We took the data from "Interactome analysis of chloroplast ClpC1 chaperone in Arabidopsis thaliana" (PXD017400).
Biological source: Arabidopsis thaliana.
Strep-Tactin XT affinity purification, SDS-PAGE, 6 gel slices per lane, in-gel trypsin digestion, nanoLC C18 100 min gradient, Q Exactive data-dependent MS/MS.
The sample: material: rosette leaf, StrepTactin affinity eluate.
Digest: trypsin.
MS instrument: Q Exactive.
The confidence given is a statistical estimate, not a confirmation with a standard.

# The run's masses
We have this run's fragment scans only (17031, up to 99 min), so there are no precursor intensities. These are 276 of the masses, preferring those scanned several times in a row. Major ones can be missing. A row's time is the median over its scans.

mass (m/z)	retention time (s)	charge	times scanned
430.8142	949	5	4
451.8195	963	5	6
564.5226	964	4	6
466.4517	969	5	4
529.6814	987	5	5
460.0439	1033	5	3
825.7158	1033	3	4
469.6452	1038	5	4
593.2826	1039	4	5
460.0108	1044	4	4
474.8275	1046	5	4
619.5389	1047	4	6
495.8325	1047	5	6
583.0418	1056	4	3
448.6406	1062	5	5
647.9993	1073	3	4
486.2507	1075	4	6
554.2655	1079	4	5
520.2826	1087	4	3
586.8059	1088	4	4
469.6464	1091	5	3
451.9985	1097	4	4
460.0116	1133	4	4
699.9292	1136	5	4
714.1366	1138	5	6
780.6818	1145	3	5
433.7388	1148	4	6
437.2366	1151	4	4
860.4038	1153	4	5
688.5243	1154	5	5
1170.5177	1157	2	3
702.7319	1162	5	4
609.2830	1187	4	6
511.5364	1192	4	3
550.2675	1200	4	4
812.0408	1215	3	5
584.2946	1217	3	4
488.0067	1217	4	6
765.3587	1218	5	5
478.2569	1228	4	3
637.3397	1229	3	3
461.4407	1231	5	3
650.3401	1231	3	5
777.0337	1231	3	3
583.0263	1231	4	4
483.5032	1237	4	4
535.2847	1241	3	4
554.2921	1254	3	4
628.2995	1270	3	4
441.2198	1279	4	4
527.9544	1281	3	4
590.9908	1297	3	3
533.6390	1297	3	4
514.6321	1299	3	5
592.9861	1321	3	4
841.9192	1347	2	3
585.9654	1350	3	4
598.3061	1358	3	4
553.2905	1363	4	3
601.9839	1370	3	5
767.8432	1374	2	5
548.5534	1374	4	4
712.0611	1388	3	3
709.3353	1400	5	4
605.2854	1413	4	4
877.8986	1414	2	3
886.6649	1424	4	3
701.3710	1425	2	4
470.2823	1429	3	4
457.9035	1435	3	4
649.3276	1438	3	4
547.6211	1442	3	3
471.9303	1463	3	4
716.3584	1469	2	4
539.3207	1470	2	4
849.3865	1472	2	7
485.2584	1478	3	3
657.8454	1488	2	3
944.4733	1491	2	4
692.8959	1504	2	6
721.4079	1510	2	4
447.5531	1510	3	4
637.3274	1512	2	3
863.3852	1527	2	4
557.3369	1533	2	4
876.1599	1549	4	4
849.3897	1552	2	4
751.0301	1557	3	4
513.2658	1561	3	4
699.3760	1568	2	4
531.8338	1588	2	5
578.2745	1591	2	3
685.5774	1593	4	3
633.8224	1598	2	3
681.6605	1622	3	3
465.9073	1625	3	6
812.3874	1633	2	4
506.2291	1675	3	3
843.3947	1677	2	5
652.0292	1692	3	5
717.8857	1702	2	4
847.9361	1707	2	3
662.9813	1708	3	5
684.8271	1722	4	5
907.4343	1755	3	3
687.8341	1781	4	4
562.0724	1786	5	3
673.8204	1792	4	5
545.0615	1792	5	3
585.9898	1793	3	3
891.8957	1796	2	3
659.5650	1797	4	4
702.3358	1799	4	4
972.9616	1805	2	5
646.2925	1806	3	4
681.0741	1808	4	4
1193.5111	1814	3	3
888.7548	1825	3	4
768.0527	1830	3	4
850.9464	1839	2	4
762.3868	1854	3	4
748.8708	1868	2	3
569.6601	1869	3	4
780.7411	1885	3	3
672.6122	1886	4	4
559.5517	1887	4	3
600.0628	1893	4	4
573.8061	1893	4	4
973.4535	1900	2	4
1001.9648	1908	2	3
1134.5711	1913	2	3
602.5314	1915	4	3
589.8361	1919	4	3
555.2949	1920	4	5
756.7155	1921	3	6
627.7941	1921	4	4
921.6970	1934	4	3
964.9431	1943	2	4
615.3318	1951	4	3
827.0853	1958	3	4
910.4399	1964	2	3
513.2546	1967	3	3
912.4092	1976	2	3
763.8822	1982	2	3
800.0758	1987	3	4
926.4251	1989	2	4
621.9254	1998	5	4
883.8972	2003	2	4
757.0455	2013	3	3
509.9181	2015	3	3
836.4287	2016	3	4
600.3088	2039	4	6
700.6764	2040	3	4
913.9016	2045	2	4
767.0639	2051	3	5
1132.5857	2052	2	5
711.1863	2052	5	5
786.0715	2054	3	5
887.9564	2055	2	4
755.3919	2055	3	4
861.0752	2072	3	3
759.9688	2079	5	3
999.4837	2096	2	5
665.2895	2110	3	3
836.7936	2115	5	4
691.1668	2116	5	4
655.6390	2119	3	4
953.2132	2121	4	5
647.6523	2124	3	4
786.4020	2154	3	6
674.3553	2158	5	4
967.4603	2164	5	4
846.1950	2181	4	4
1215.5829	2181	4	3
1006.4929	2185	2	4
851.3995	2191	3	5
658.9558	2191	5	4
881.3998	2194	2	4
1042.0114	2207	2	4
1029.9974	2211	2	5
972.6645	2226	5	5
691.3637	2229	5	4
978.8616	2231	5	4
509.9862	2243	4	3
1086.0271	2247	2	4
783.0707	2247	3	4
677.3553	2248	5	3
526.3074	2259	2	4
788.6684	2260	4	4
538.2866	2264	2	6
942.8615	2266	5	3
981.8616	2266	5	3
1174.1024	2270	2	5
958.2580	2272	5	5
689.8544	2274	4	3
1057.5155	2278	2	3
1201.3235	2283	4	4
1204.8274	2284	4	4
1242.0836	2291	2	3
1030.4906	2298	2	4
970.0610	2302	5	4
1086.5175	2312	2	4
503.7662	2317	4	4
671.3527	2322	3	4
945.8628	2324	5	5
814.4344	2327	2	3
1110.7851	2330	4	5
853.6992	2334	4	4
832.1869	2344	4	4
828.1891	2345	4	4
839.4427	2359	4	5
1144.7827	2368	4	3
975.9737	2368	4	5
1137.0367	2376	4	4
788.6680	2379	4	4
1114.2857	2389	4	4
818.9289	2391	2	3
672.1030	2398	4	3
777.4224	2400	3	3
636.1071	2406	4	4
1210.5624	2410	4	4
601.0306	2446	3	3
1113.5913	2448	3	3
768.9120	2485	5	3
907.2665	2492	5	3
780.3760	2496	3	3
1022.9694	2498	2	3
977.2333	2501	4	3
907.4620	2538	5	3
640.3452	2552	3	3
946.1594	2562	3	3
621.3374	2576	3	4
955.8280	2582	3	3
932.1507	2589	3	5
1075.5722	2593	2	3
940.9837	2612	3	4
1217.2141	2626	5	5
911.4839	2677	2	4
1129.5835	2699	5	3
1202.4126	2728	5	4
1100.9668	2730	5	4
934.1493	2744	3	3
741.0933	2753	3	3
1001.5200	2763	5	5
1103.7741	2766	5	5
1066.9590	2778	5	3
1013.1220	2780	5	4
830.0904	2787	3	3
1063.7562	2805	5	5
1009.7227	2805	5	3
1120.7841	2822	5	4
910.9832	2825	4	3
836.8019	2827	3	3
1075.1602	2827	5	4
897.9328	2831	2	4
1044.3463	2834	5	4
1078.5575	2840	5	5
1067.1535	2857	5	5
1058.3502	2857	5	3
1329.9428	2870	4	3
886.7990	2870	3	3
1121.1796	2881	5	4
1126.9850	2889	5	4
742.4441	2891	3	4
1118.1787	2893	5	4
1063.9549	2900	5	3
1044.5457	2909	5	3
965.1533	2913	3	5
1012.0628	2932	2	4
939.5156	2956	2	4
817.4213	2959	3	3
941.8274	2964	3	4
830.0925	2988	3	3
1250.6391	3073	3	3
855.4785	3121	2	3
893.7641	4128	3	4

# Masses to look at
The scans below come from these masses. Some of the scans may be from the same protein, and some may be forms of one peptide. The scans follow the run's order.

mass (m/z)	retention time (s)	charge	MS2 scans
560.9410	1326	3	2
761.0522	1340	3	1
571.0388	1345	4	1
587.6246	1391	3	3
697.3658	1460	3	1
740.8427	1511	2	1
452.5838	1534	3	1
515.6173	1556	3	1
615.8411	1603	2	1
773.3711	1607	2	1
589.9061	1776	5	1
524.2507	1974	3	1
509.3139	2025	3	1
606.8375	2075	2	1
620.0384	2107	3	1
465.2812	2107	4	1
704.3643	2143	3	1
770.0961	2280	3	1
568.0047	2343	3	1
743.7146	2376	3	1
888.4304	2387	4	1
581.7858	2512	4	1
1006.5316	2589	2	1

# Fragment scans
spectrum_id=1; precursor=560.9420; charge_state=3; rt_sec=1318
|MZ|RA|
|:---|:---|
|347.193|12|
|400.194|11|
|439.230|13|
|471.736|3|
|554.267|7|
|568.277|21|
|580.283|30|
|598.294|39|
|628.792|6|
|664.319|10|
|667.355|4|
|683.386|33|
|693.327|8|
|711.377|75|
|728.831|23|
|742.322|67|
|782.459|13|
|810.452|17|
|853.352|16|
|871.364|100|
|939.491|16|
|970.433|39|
Candidate peptides:
#1 RGEGPTLVEC[+71.0371]ETYR (probable)
Ion assignments: 871.364 (y6+), 711.377 (b7+), 742.322 (y5+), 598.294 (b6+), 970.433 (y7+), 683.386 (a7+), 580.283 (b6-H2O+), 568.277 (y4+), 810.452 (b8+), 853.352 (y6-H2O+), 939.491 (b9+), 782.459 (a8+), 439.230 (y3+), 347.193 (b7-H2O++), 400.194 (b4+)

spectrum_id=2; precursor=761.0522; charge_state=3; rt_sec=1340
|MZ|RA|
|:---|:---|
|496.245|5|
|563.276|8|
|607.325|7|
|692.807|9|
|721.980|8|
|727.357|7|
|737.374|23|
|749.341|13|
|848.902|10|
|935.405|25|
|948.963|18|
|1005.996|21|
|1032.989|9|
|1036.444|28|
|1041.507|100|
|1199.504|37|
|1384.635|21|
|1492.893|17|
Candidate peptides:
#1 AKANSLAQLGKYTGEGESEEAK (probable)
Ion assignments: 1041.507 (y20++), 1199.504 (y11+), 1036.444 (y10+), 935.405 (y9+), 737.374 (y21+++), 1384.635 (y13+), 1005.996 (y19++), 948.963 (y18++), 749.341 (y7+), 848.902 (y16++), 1032.989 (y20-NH3++), 692.807 (y13++), 563.276 (y5+)

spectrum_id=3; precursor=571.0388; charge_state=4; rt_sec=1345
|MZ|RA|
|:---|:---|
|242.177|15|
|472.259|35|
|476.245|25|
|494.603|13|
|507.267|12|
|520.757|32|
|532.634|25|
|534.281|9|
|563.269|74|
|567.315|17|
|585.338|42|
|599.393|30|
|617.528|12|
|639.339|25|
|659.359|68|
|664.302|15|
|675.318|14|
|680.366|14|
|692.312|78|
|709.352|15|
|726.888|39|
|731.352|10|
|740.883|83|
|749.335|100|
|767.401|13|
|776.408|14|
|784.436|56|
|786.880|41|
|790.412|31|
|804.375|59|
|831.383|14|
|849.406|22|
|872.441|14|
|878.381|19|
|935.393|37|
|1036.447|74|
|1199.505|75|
The same neutral mass as scan 2, at another charge and at about the same time. Recurring here: scan 2's y5+, y7+, y9+, y10+ and y11+.
Candidate peptides:
#1 AKANSLAQLGKYTGEGESEEAK (secure)
Ion assignments: 749.335 (y7+), 692.312 (y6+), 1199.505 (y11+), 1036.447 (y10+), 563.269 (y5+), 804.375 (y15-H2O++), 784.436 (b8+), 585.338 (b6+), 935.393 (y9+), 472.259 (b5+), 878.381 (y8+), 664.302 (y12++), 767.401 (b8-NH3+)

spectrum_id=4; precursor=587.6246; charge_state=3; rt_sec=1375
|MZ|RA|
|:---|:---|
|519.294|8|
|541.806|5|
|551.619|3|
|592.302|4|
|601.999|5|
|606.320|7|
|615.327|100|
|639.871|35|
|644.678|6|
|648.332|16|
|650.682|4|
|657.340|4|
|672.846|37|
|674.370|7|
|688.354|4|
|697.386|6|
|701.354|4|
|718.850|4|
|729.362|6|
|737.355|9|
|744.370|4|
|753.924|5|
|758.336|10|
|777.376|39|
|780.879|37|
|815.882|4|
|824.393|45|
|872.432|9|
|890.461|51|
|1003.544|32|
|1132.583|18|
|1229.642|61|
Candidate peptides:
#1 LSSEDPELLEEERSK (secure)
Ion assignments: 615.327 (y10++), 1229.642 (y10+), 890.461 (y7+), 824.393 (y14++), 777.376 (y6+), 780.879 (y13++), 672.846 (y11++), 1003.544 (y8+), 1132.583 (y9+), 648.332 (y5+), 737.355 (y12++), 519.294 (y4+), 606.320 (y10-H2O++), 815.882 (y14-NH3++)

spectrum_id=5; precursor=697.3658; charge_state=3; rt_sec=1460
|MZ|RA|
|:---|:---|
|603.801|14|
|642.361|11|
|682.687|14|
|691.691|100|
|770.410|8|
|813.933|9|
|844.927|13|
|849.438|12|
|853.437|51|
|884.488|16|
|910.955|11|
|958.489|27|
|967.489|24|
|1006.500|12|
Candidate peptides:
#1 RLDSIGLENTEANRQAFR (probable)
Ion assignments: 691.691 (p-NH3+++), 853.437 (y15++), 958.489 (b17++), 967.489 (y17++), 884.488 (b8+), 603.801 (y10++), 844.927 (y15-NH3++), 849.438 (b15++), 642.361 (b6+), 910.955 (y16++)

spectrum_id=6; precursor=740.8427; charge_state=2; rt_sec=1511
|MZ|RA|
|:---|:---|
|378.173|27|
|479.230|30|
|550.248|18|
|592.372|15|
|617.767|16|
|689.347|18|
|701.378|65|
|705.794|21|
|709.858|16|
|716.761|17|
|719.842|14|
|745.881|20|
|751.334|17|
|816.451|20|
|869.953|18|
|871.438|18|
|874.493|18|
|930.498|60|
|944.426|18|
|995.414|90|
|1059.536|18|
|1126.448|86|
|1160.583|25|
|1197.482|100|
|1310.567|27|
Candidate peptides:
#1 GILAMDESNATC[+71.0371]GK (uncertain)
Ion assignments: 1197.482 (y11+), 995.414 (y9+), 1126.448 (y10+), 479.230 (y4+), 1310.567 (y12+), 751.334 (y7+)

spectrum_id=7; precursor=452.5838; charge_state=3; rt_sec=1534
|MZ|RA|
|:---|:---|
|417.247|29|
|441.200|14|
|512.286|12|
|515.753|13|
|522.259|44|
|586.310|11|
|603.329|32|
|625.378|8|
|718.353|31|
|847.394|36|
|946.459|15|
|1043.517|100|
Candidate peptides:
#1 IAKPVEDWELR (secure)
Ion assignments: 1043.517 (y8+), 522.259 (y8++), 847.394 (y6+), 603.329 (y4+), 718.353 (y5+), 417.247 (y3+), 946.459 (y7+), 441.200 (int(PVED)), 586.310 (y9++)

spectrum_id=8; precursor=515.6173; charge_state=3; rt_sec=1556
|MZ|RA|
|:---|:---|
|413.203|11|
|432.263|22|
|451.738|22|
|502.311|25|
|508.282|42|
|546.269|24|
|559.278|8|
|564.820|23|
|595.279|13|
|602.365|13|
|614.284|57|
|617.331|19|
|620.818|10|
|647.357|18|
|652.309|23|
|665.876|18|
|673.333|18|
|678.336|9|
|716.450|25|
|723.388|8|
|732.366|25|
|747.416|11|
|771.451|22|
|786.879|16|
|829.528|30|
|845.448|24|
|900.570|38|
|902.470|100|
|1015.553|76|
Candidate peptides:
#1 VDTTILGLDDQRAK (secure)
Ion assignments: 902.470 (y8+), 1015.553 (y9+), 508.282 (y9++), 732.366 (y6+), 502.311 (y4+), 845.448 (y7+), 564.820 (y10++), 451.738 (y8++), 617.331 (y5+), 665.876 (y12++), 723.388 (y13++)

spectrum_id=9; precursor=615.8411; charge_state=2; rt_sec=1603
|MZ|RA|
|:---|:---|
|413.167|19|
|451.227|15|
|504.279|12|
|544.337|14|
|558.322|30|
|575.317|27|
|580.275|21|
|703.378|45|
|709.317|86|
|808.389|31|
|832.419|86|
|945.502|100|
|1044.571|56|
Candidate peptides:
#1 SVVLEQAESLR (secure)
Ion assignments: 945.502 (y8+), 832.419 (y7+), 1044.571 (y9+), 703.378 (y6+), 575.317 (y5+), 504.279 (y4+)

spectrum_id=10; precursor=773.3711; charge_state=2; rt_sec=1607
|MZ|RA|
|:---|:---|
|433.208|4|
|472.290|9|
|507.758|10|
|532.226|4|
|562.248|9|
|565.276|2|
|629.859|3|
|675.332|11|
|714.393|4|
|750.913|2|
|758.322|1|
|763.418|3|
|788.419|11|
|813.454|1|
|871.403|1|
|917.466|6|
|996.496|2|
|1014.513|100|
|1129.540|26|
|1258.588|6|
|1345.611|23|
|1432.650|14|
Against scan 4, this peptide measures about 215.12 Da lighter. Moved by the same mass: that scan's y5+ to 433.208 (y3+ here), y6+ to 562.248 (y4+ here), y7+ to 675.332 (y5+ here), y8+ to 788.419 (y6+ here), y9+ to 917.466 (y7+ here).
Candidate peptides:
#1 LSSEDPELLEEER (secure)
Ion assignments: 1014.513 (y8+), 1129.540 (y9+), 1345.611 (y11+), 1432.650 (y12+), 675.332 (y5+), 788.419 (y6+), 507.758 (y8++), 562.248 (y4+), 917.466 (y7+), 1258.588 (y10+), 532.226 (b5+), 433.208 (y3+), 996.496 (y8-H2O+), 565.276 (y9++), 871.403 (b8+), 758.322 (b7+)

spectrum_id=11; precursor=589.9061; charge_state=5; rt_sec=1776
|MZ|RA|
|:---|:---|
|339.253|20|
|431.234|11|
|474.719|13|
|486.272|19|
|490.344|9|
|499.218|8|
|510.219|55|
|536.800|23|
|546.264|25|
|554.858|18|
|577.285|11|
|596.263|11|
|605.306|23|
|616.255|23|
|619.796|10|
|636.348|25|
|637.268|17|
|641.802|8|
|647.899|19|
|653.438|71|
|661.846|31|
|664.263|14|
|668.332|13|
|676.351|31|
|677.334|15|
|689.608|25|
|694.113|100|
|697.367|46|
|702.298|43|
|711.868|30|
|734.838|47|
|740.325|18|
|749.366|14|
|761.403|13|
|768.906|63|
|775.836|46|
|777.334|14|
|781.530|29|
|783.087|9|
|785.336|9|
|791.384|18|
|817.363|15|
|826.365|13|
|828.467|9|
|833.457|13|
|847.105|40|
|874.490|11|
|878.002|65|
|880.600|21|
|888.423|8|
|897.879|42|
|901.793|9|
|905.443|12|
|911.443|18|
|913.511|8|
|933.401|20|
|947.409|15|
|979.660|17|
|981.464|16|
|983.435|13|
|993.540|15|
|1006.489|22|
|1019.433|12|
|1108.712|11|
Candidate peptides:
#1 TAAYGHFGRDDPDFTWEVVKPLKPKA (probable)
Ion assignments: 653.438 (y6+), 878.002 (y15++), 775.836 (b14++), 702.298 (b13++), 847.105 (y22+++), 781.530 (y7+), 880.600 (y8+), 647.899 (y11++), 554.858 (y10++), 979.660 (y9+), 817.363 (b15-H2O++), 826.365 (b15++), 1108.712 (y10+), 596.263 (b11++), 490.344 (y9++)

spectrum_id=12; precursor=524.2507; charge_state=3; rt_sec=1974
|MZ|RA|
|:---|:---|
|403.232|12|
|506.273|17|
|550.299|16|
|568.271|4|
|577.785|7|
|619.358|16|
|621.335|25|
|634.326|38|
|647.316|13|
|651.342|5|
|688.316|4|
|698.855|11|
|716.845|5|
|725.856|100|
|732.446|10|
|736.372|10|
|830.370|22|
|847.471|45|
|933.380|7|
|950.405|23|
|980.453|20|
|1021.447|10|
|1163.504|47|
Candidate peptides:
#1 C[+71.0371]EIRDFDAFDLR (probable)
Ion assignments: 634.326 (y10++), 621.335 (y5+), 950.405 (b7+), 980.453 (y8-H2O+), 550.299 (y4+), 403.232 (y3+), 698.855 (y11++), 736.372 (y6+), 1021.447 (b8+), 577.785 (y9++), 933.380 (b7-NH3+), 688.316 (b5+)

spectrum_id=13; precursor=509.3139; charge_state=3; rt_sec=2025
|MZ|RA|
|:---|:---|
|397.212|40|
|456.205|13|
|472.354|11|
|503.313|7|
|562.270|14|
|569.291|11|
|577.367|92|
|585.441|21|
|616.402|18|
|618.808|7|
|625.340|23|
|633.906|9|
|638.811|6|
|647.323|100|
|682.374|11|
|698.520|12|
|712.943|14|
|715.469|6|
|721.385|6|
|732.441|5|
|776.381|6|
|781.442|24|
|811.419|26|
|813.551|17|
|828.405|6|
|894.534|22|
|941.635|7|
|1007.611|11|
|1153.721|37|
Candidate peptides:
#1 TGTIPDKDILVLIK (secure)
Ion assignments: 577.367 (y10++), 1153.721 (y10+), 585.441 (y5+), 813.551 (y7+), 712.943 (y13++), 698.520 (y6+), 472.354 (y4+), 569.291 (int(PDKDI)), 633.906 (y11++), 503.313 (p-H2O+++), 941.635 (y8+), 828.405 (b8+)

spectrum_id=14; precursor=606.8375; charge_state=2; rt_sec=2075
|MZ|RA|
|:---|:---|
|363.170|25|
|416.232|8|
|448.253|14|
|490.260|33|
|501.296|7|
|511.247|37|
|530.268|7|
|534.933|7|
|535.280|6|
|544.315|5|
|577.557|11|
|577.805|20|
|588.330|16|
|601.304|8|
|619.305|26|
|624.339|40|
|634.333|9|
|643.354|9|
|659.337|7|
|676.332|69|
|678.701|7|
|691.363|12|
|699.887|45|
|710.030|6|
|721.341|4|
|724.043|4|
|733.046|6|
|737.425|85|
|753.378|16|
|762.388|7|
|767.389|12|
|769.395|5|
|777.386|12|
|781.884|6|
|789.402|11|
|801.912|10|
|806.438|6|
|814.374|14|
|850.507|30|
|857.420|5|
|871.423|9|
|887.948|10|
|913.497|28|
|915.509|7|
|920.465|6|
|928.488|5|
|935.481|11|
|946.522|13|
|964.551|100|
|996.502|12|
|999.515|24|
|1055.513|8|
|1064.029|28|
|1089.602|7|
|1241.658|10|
Candidate peptides:
#1 TFNILIGSYGK (secure)
Ion assignments: 964.551 (y9+), 737.425 (y7+), 624.339 (y6+), 850.507 (y8+), 363.170 (b3+)

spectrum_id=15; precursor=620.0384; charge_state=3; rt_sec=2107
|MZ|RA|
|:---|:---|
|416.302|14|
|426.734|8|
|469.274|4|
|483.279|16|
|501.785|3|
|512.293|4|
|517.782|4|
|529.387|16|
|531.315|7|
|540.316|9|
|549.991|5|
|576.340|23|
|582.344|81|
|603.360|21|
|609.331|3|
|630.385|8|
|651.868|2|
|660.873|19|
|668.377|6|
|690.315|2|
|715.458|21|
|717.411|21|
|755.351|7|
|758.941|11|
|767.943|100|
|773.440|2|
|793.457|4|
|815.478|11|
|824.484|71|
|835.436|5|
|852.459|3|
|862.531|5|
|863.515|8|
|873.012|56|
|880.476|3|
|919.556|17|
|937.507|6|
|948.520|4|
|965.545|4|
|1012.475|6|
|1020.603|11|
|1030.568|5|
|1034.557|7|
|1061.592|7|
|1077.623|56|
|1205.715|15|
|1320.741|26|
Candidate peptides:
#1 IPLTLDKGTGFWILKR (secure)
Ion assignments: 767.943 (y13++), 582.344 (y15+++), 824.484 (y14++), 1077.623 (y9+), 873.012 (y15++), 1320.741 (y11+), 603.360 (y10++), 715.458 (y5+), 717.411 (y12++), 660.873 (y11++), 919.556 (y7+), 529.387 (y4+), 1205.715 (y10+), 416.302 (y3+), 815.478 (y14-H2O++), 758.941 (y13-H2O++), 1020.603 (y8+), 862.531 (y6+), 549.991 (y14+++), 512.293 (y13+++), 651.868 (y11-H2O++)

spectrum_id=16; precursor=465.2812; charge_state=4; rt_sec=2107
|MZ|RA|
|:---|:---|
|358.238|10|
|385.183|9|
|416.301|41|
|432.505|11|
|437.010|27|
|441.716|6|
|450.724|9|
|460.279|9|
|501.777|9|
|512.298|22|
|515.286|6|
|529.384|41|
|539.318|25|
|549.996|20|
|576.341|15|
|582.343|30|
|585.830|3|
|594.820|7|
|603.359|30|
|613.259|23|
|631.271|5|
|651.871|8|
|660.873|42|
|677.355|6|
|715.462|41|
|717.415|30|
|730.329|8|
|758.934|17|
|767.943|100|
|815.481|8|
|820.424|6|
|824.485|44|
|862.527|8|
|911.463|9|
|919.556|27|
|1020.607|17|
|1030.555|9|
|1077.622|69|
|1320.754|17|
Same neutral mass as scan 15, in a different charge state and at about the same time. The peaks in common include that scan's y11+, y11++, y12++, y13++, y13+++, y14++, y14+++ and y15+++.
Candidate peptides:
#1 IPLTLDKGTGFWILKR (secure)
Ion assignments: 767.943 (y13++), 1077.622 (y9+), 824.485 (y14++), 660.873 (y11++), 416.301 (y3+), 529.384 (y4+), 715.462 (y5+), 582.343 (y15+++), 717.415 (y12++), 603.359 (y10++), 919.556 (y7+), 437.010 (y15++++), 539.318 (y9++), 512.298 (y13+++), 549.996 (y14+++), 1320.754 (y11+), 1020.607 (y8+), 758.934 (y13-H2O++), 358.238 (y5++), 460.279 (y7++), 815.481 (y14-H2O++), 862.527 (y6+), 651.871 (y11-H2O++)

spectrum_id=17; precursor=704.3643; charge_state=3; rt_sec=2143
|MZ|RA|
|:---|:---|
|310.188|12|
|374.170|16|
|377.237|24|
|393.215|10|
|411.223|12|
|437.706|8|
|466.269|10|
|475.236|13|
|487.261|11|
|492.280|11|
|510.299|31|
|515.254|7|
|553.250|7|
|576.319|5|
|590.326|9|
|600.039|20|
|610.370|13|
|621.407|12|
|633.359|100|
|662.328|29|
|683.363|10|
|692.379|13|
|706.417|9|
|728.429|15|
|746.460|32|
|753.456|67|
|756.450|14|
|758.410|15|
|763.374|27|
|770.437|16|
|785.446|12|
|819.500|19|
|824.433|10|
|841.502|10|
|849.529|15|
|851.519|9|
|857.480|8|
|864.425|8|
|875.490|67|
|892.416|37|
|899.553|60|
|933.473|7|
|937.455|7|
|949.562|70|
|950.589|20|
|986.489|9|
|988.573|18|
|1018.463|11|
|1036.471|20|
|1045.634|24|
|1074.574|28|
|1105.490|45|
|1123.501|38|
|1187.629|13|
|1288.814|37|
Candidate peptides:
#1 RPSSSFTEGSSIEIPEFLK (probable)
Ion assignments: 633.359 (y5+), 875.490 (y7+), 1105.490 (b11-H2O+), 1123.501 (b11+), 892.416 (b8+), 662.328 (b6+), 763.374 (b7+), 1036.471 (b10+), 988.573 (y8+), 374.170 (int(PEF)), 728.429 (y6-H2O+), 1018.463 (b10-H2O+), 487.261 (a5+), 864.425 (a8+), 437.706 (b8-H2O++), 857.480 (y7-H2O+), 553.250 (b11-H2O++), 515.254 (b5+)

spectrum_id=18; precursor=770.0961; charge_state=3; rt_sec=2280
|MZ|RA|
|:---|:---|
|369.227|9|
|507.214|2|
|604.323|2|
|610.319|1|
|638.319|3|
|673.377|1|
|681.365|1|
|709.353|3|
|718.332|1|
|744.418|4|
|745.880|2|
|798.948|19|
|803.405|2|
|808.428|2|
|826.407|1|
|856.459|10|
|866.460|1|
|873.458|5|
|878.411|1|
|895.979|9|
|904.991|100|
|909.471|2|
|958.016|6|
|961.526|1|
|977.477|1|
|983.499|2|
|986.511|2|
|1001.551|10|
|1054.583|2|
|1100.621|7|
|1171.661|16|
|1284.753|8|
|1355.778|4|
Candidate peptides:
#1 TVVSIPN[+0.9840]GPSALAVKEAAWGLAR (secure)
Ion assignments: 904.991 (y18++), 798.948 (y16++), 1171.661 (y11+), 1001.551 (y9+), 856.459 (y17++), 895.979 (y18-H2O++), 1284.753 (y12+), 1100.621 (y10+), 873.458 (y8+), 1355.778 (y13+), 744.418 (y7+), 1054.583 (y21++), 673.377 (y6+), 961.526 (y19++), 866.460 (b9+)

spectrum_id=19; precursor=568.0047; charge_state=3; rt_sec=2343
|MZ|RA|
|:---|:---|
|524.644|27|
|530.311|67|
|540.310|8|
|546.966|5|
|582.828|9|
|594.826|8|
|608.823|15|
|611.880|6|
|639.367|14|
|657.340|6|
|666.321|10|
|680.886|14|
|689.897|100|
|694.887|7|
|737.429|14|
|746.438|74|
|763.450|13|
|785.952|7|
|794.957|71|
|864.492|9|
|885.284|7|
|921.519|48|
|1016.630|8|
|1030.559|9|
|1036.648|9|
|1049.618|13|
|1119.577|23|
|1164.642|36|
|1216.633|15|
Against scan 15, this peptide measures about 156.10 Da lighter. Moved by the same mass: that scan's y7+ to 763.450 (y6+ here), y8+ to 864.492 (y7+ here), y9+ to 921.519 (y8+ here), y10+ to 1049.618 (y9+ here), y11+ to 1164.642 (y10+ here).
Candidate peptides:
#1 IPLTLDKGTGFWILK (secure)
Ion assignments: 689.897 (y12++), 746.438 (y13++), 794.957 (y14++), 530.311 (y14+++), 921.519 (y8+), 1164.642 (y10+), 639.367 (y11++), 680.886 (y12-H2O++), 737.429 (y13-H2O++), 1049.618 (y9+), 763.450 (y6+), 864.492 (y7+), 582.828 (y10++), 785.952 (y14-H2O++)

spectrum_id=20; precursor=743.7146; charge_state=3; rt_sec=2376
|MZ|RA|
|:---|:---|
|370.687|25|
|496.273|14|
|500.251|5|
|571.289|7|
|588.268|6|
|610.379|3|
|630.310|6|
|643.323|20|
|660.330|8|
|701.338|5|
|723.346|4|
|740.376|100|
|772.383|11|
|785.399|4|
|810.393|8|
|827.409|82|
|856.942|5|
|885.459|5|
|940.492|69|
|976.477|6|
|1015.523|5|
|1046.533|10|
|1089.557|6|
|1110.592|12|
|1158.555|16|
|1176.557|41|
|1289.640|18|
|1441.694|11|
Candidate peptides:
#1 EAFGLAAKDESGILSPFSFSR (probable)
Ion assignments: 740.376 (y6+), 827.409 (y7+), 940.492 (y8+), 1176.557 (b12+), 370.687 (y6++), 643.323 (y5+), 1289.640 (b13+), 1158.555 (b12-H2O+), 1110.592 (y10+), 1441.694 (y13+), 660.330 (b7+), 810.393 (y7-NH3+), 571.289 (b6-H2O+), 500.251 (b5-H2O+), 885.459 (b9-H2O+), 723.346 (y6-NH3+), 785.399 (y14++)

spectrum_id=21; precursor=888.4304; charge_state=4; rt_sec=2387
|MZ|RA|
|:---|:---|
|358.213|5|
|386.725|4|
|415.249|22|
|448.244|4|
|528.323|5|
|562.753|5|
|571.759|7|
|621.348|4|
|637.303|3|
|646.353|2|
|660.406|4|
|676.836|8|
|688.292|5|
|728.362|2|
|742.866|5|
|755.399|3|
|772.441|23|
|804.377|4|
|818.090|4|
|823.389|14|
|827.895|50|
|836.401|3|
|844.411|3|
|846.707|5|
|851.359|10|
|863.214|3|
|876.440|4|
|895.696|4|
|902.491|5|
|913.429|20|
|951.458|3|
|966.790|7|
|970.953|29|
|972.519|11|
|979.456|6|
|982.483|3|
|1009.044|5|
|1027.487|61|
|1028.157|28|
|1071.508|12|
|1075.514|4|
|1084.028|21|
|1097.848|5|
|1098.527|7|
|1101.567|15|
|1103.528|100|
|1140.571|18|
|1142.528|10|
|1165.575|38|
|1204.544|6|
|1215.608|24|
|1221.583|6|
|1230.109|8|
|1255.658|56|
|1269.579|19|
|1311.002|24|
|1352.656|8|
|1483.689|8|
Candidate peptides:
#1 ELPEGQFEYKYIIDGEWTHNEAEPFIGPNK (probable)
Ion assignments: 1103.528 (y28+++), 1027.487 (y18++), 827.895 (y28++++), 1165.575 (y20++), 970.953 (y17++), 1028.157 (y26+++), 1215.608 (y11+), 772.441 (y7+), 1084.028 (y19++), 913.429 (y16++), 1101.567 (y10+), 972.519 (y9+), 1352.656 (y12+), 676.836 (y12++), 1204.544 (b10-NH3+), 1221.583 (b10+), 358.213 (y3+), 528.323 (y5+), 688.292 (int(PEGQFE)), 1075.514 (y19-NH3++), 386.725 (y7++), 755.399 (y7-NH3+)

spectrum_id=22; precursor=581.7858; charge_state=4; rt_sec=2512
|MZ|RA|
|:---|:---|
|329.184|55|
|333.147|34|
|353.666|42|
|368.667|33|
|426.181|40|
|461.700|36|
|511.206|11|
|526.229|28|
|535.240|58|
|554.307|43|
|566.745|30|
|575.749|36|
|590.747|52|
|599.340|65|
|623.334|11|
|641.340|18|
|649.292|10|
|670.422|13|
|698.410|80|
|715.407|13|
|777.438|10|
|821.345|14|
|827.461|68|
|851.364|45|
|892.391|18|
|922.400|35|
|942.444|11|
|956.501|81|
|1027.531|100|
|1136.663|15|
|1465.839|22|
Candidate peptides:
#1 KIDELVEEAVEFADASPQPGR with an aluminium ion in place of three protons (+23.958 Da); the site is not settled (probable)
Ion assignments: 1027.531 (b9+), 956.501 (b8+), 698.410 (b6+), 827.461 (b7+), 599.340 (b5+), 535.240 (y10++), 590.747 (y11-H2O++), 851.364 (y8+), 554.307 (y5+), 426.181 (y8++), 461.700 (y9++), 922.400 (y9+), 526.229 (y10-H2O++), 641.340 (y6+), 623.334 (y6-H2O+), 649.292 (y12++)

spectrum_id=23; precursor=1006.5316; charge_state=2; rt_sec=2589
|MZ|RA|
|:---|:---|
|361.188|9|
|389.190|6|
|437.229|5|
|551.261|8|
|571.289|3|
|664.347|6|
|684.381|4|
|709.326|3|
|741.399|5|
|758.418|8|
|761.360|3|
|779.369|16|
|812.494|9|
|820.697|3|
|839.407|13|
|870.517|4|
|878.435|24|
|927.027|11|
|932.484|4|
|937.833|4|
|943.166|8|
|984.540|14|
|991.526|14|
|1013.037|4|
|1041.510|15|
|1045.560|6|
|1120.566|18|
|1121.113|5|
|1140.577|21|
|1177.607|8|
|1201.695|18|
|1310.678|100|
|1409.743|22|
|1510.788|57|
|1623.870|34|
Candidate peptides:
#1 AM[+15.9949]GILTVGIVTTPFSFEGR (probable)
Ion assignments: 1310.678 (y12+), 1510.788 (y14+), 1623.870 (y15+), 1409.743 (y13+), 1140.577 (y10+), 1041.510 (y9+), 839.407 (y7+), 361.188 (y3+), 389.190 (b4+), 741.399 (b8-H2O+), 684.381 (b7-H2O+)

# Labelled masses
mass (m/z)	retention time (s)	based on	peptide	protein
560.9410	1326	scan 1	RGEGPTLVEC[+71.0371]ETYR	Pyruvate dehydrogenase E1 component subunit alpha (A0A7G2DRX4)
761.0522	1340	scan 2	AKANSLAQLGKYTGEGESEEAK	FBA2 (or a close relative)
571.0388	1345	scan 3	AKANSLAQLGKYTGEGESEEAK	FBA2 (or a close relative)
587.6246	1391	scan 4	LSSEDPELLEEERSK	DSP4
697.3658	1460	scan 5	RLDSIGLENTEANRQAFR	FBA2
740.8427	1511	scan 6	GILAMDESNATC[+71.0371]GK (only a guess)	FBA2, if the peptide is right
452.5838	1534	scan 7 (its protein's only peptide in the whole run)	IAKPVEDWELR	Aspartic proteinase Asp1 (A0A7G2F5N0) (rests on one peptide)
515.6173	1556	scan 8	VDTTILGLDDQRAK	APS1
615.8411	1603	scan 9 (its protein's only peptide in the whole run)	SVVLEQAESLR	CTF2B (A0A178VVT9) (rests on one peptide)
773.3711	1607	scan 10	LSSEDPELLEEER	DSP4
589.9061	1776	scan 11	TAAYGHFGRDDPDFTWEVVKPLKPKA	METK3
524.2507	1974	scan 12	C[+71.0371]EIRDFDAFDLR	DSP4
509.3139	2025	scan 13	TGTIPDKDILVLIK	METK3
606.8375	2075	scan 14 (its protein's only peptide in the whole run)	TFNILIGSYGK	EMB2750 (rests on one peptide)
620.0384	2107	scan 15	IPLTLDKGTGFWILKR	DSP4
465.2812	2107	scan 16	IPLTLDKGTGFWILKR	DSP4
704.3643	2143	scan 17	RPSSSFTEGSSIEIPEFLK	FTSZ2-2
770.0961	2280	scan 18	TVVSIPN[+0.9840]GPSALAVKEAAWGLAR	FBA2 (or a close relative)
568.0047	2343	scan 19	IPLTLDKGTGFWILK	DSP4
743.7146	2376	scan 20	EAFGLAAKDESGILSPFSFSR	CAD7
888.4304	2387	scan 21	ELPEGQFEYKYIIDGEWTHNEAEPFIGPNK	DSP4
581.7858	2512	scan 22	KIDELVEEAVEFADASPQPGR and an aluminium ion in place of three protons (+23.958 Da), position not fixed by the fragments	Pyruvate dehydrogenase E1 component subunit alpha (A0A7G2DRX4)
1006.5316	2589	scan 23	AM[+15.9949]GILTVGIVTTPFSFEGR	FTSZ2-2

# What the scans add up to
- Scans 1 and 22: 2 peptides of Pyruvate dehydrogenase E1 component subunit alpha (AT9943_LOCUS7, A0A7G2DRX4). These scans cover residues 418-431 and 482-502 of its 835 residues.
- Scans 2, 3, 5 and 18: 3 peptides of Fructose-bisphosphate aldolase 2, chloroplastic (FBA2, Q944G9). These scans cover residues 82-99, 188-210 and 367-388 of its 398 residues. 2 of the peptides could also come from a close relative. Scan 6 may belong here too.
- Scans 4, 10, 12, 15, 16, 19 and 21: 6 peptides of Phosphoglucan phosphatase DSP4, chloroplastic (DSP4, Q9FEB5). These scans cover residues 162-173, 282-327 and 352-366 of its 379 residues.
- Scans 11 and 13: 2 peptides of S-adenosylmethionine synthase 3 (METK3, Q9SJL8). These scans cover residues 325-338 and 365-390 of its 390 residues.
- Scans 17 and 23: 2 peptides of Cell division protein FtsZ homolog 2-2, chloroplastic (FTSZ2-2, Q9LXJ0). These scans cover residues 228-246 and 445-463 of its 473 residues.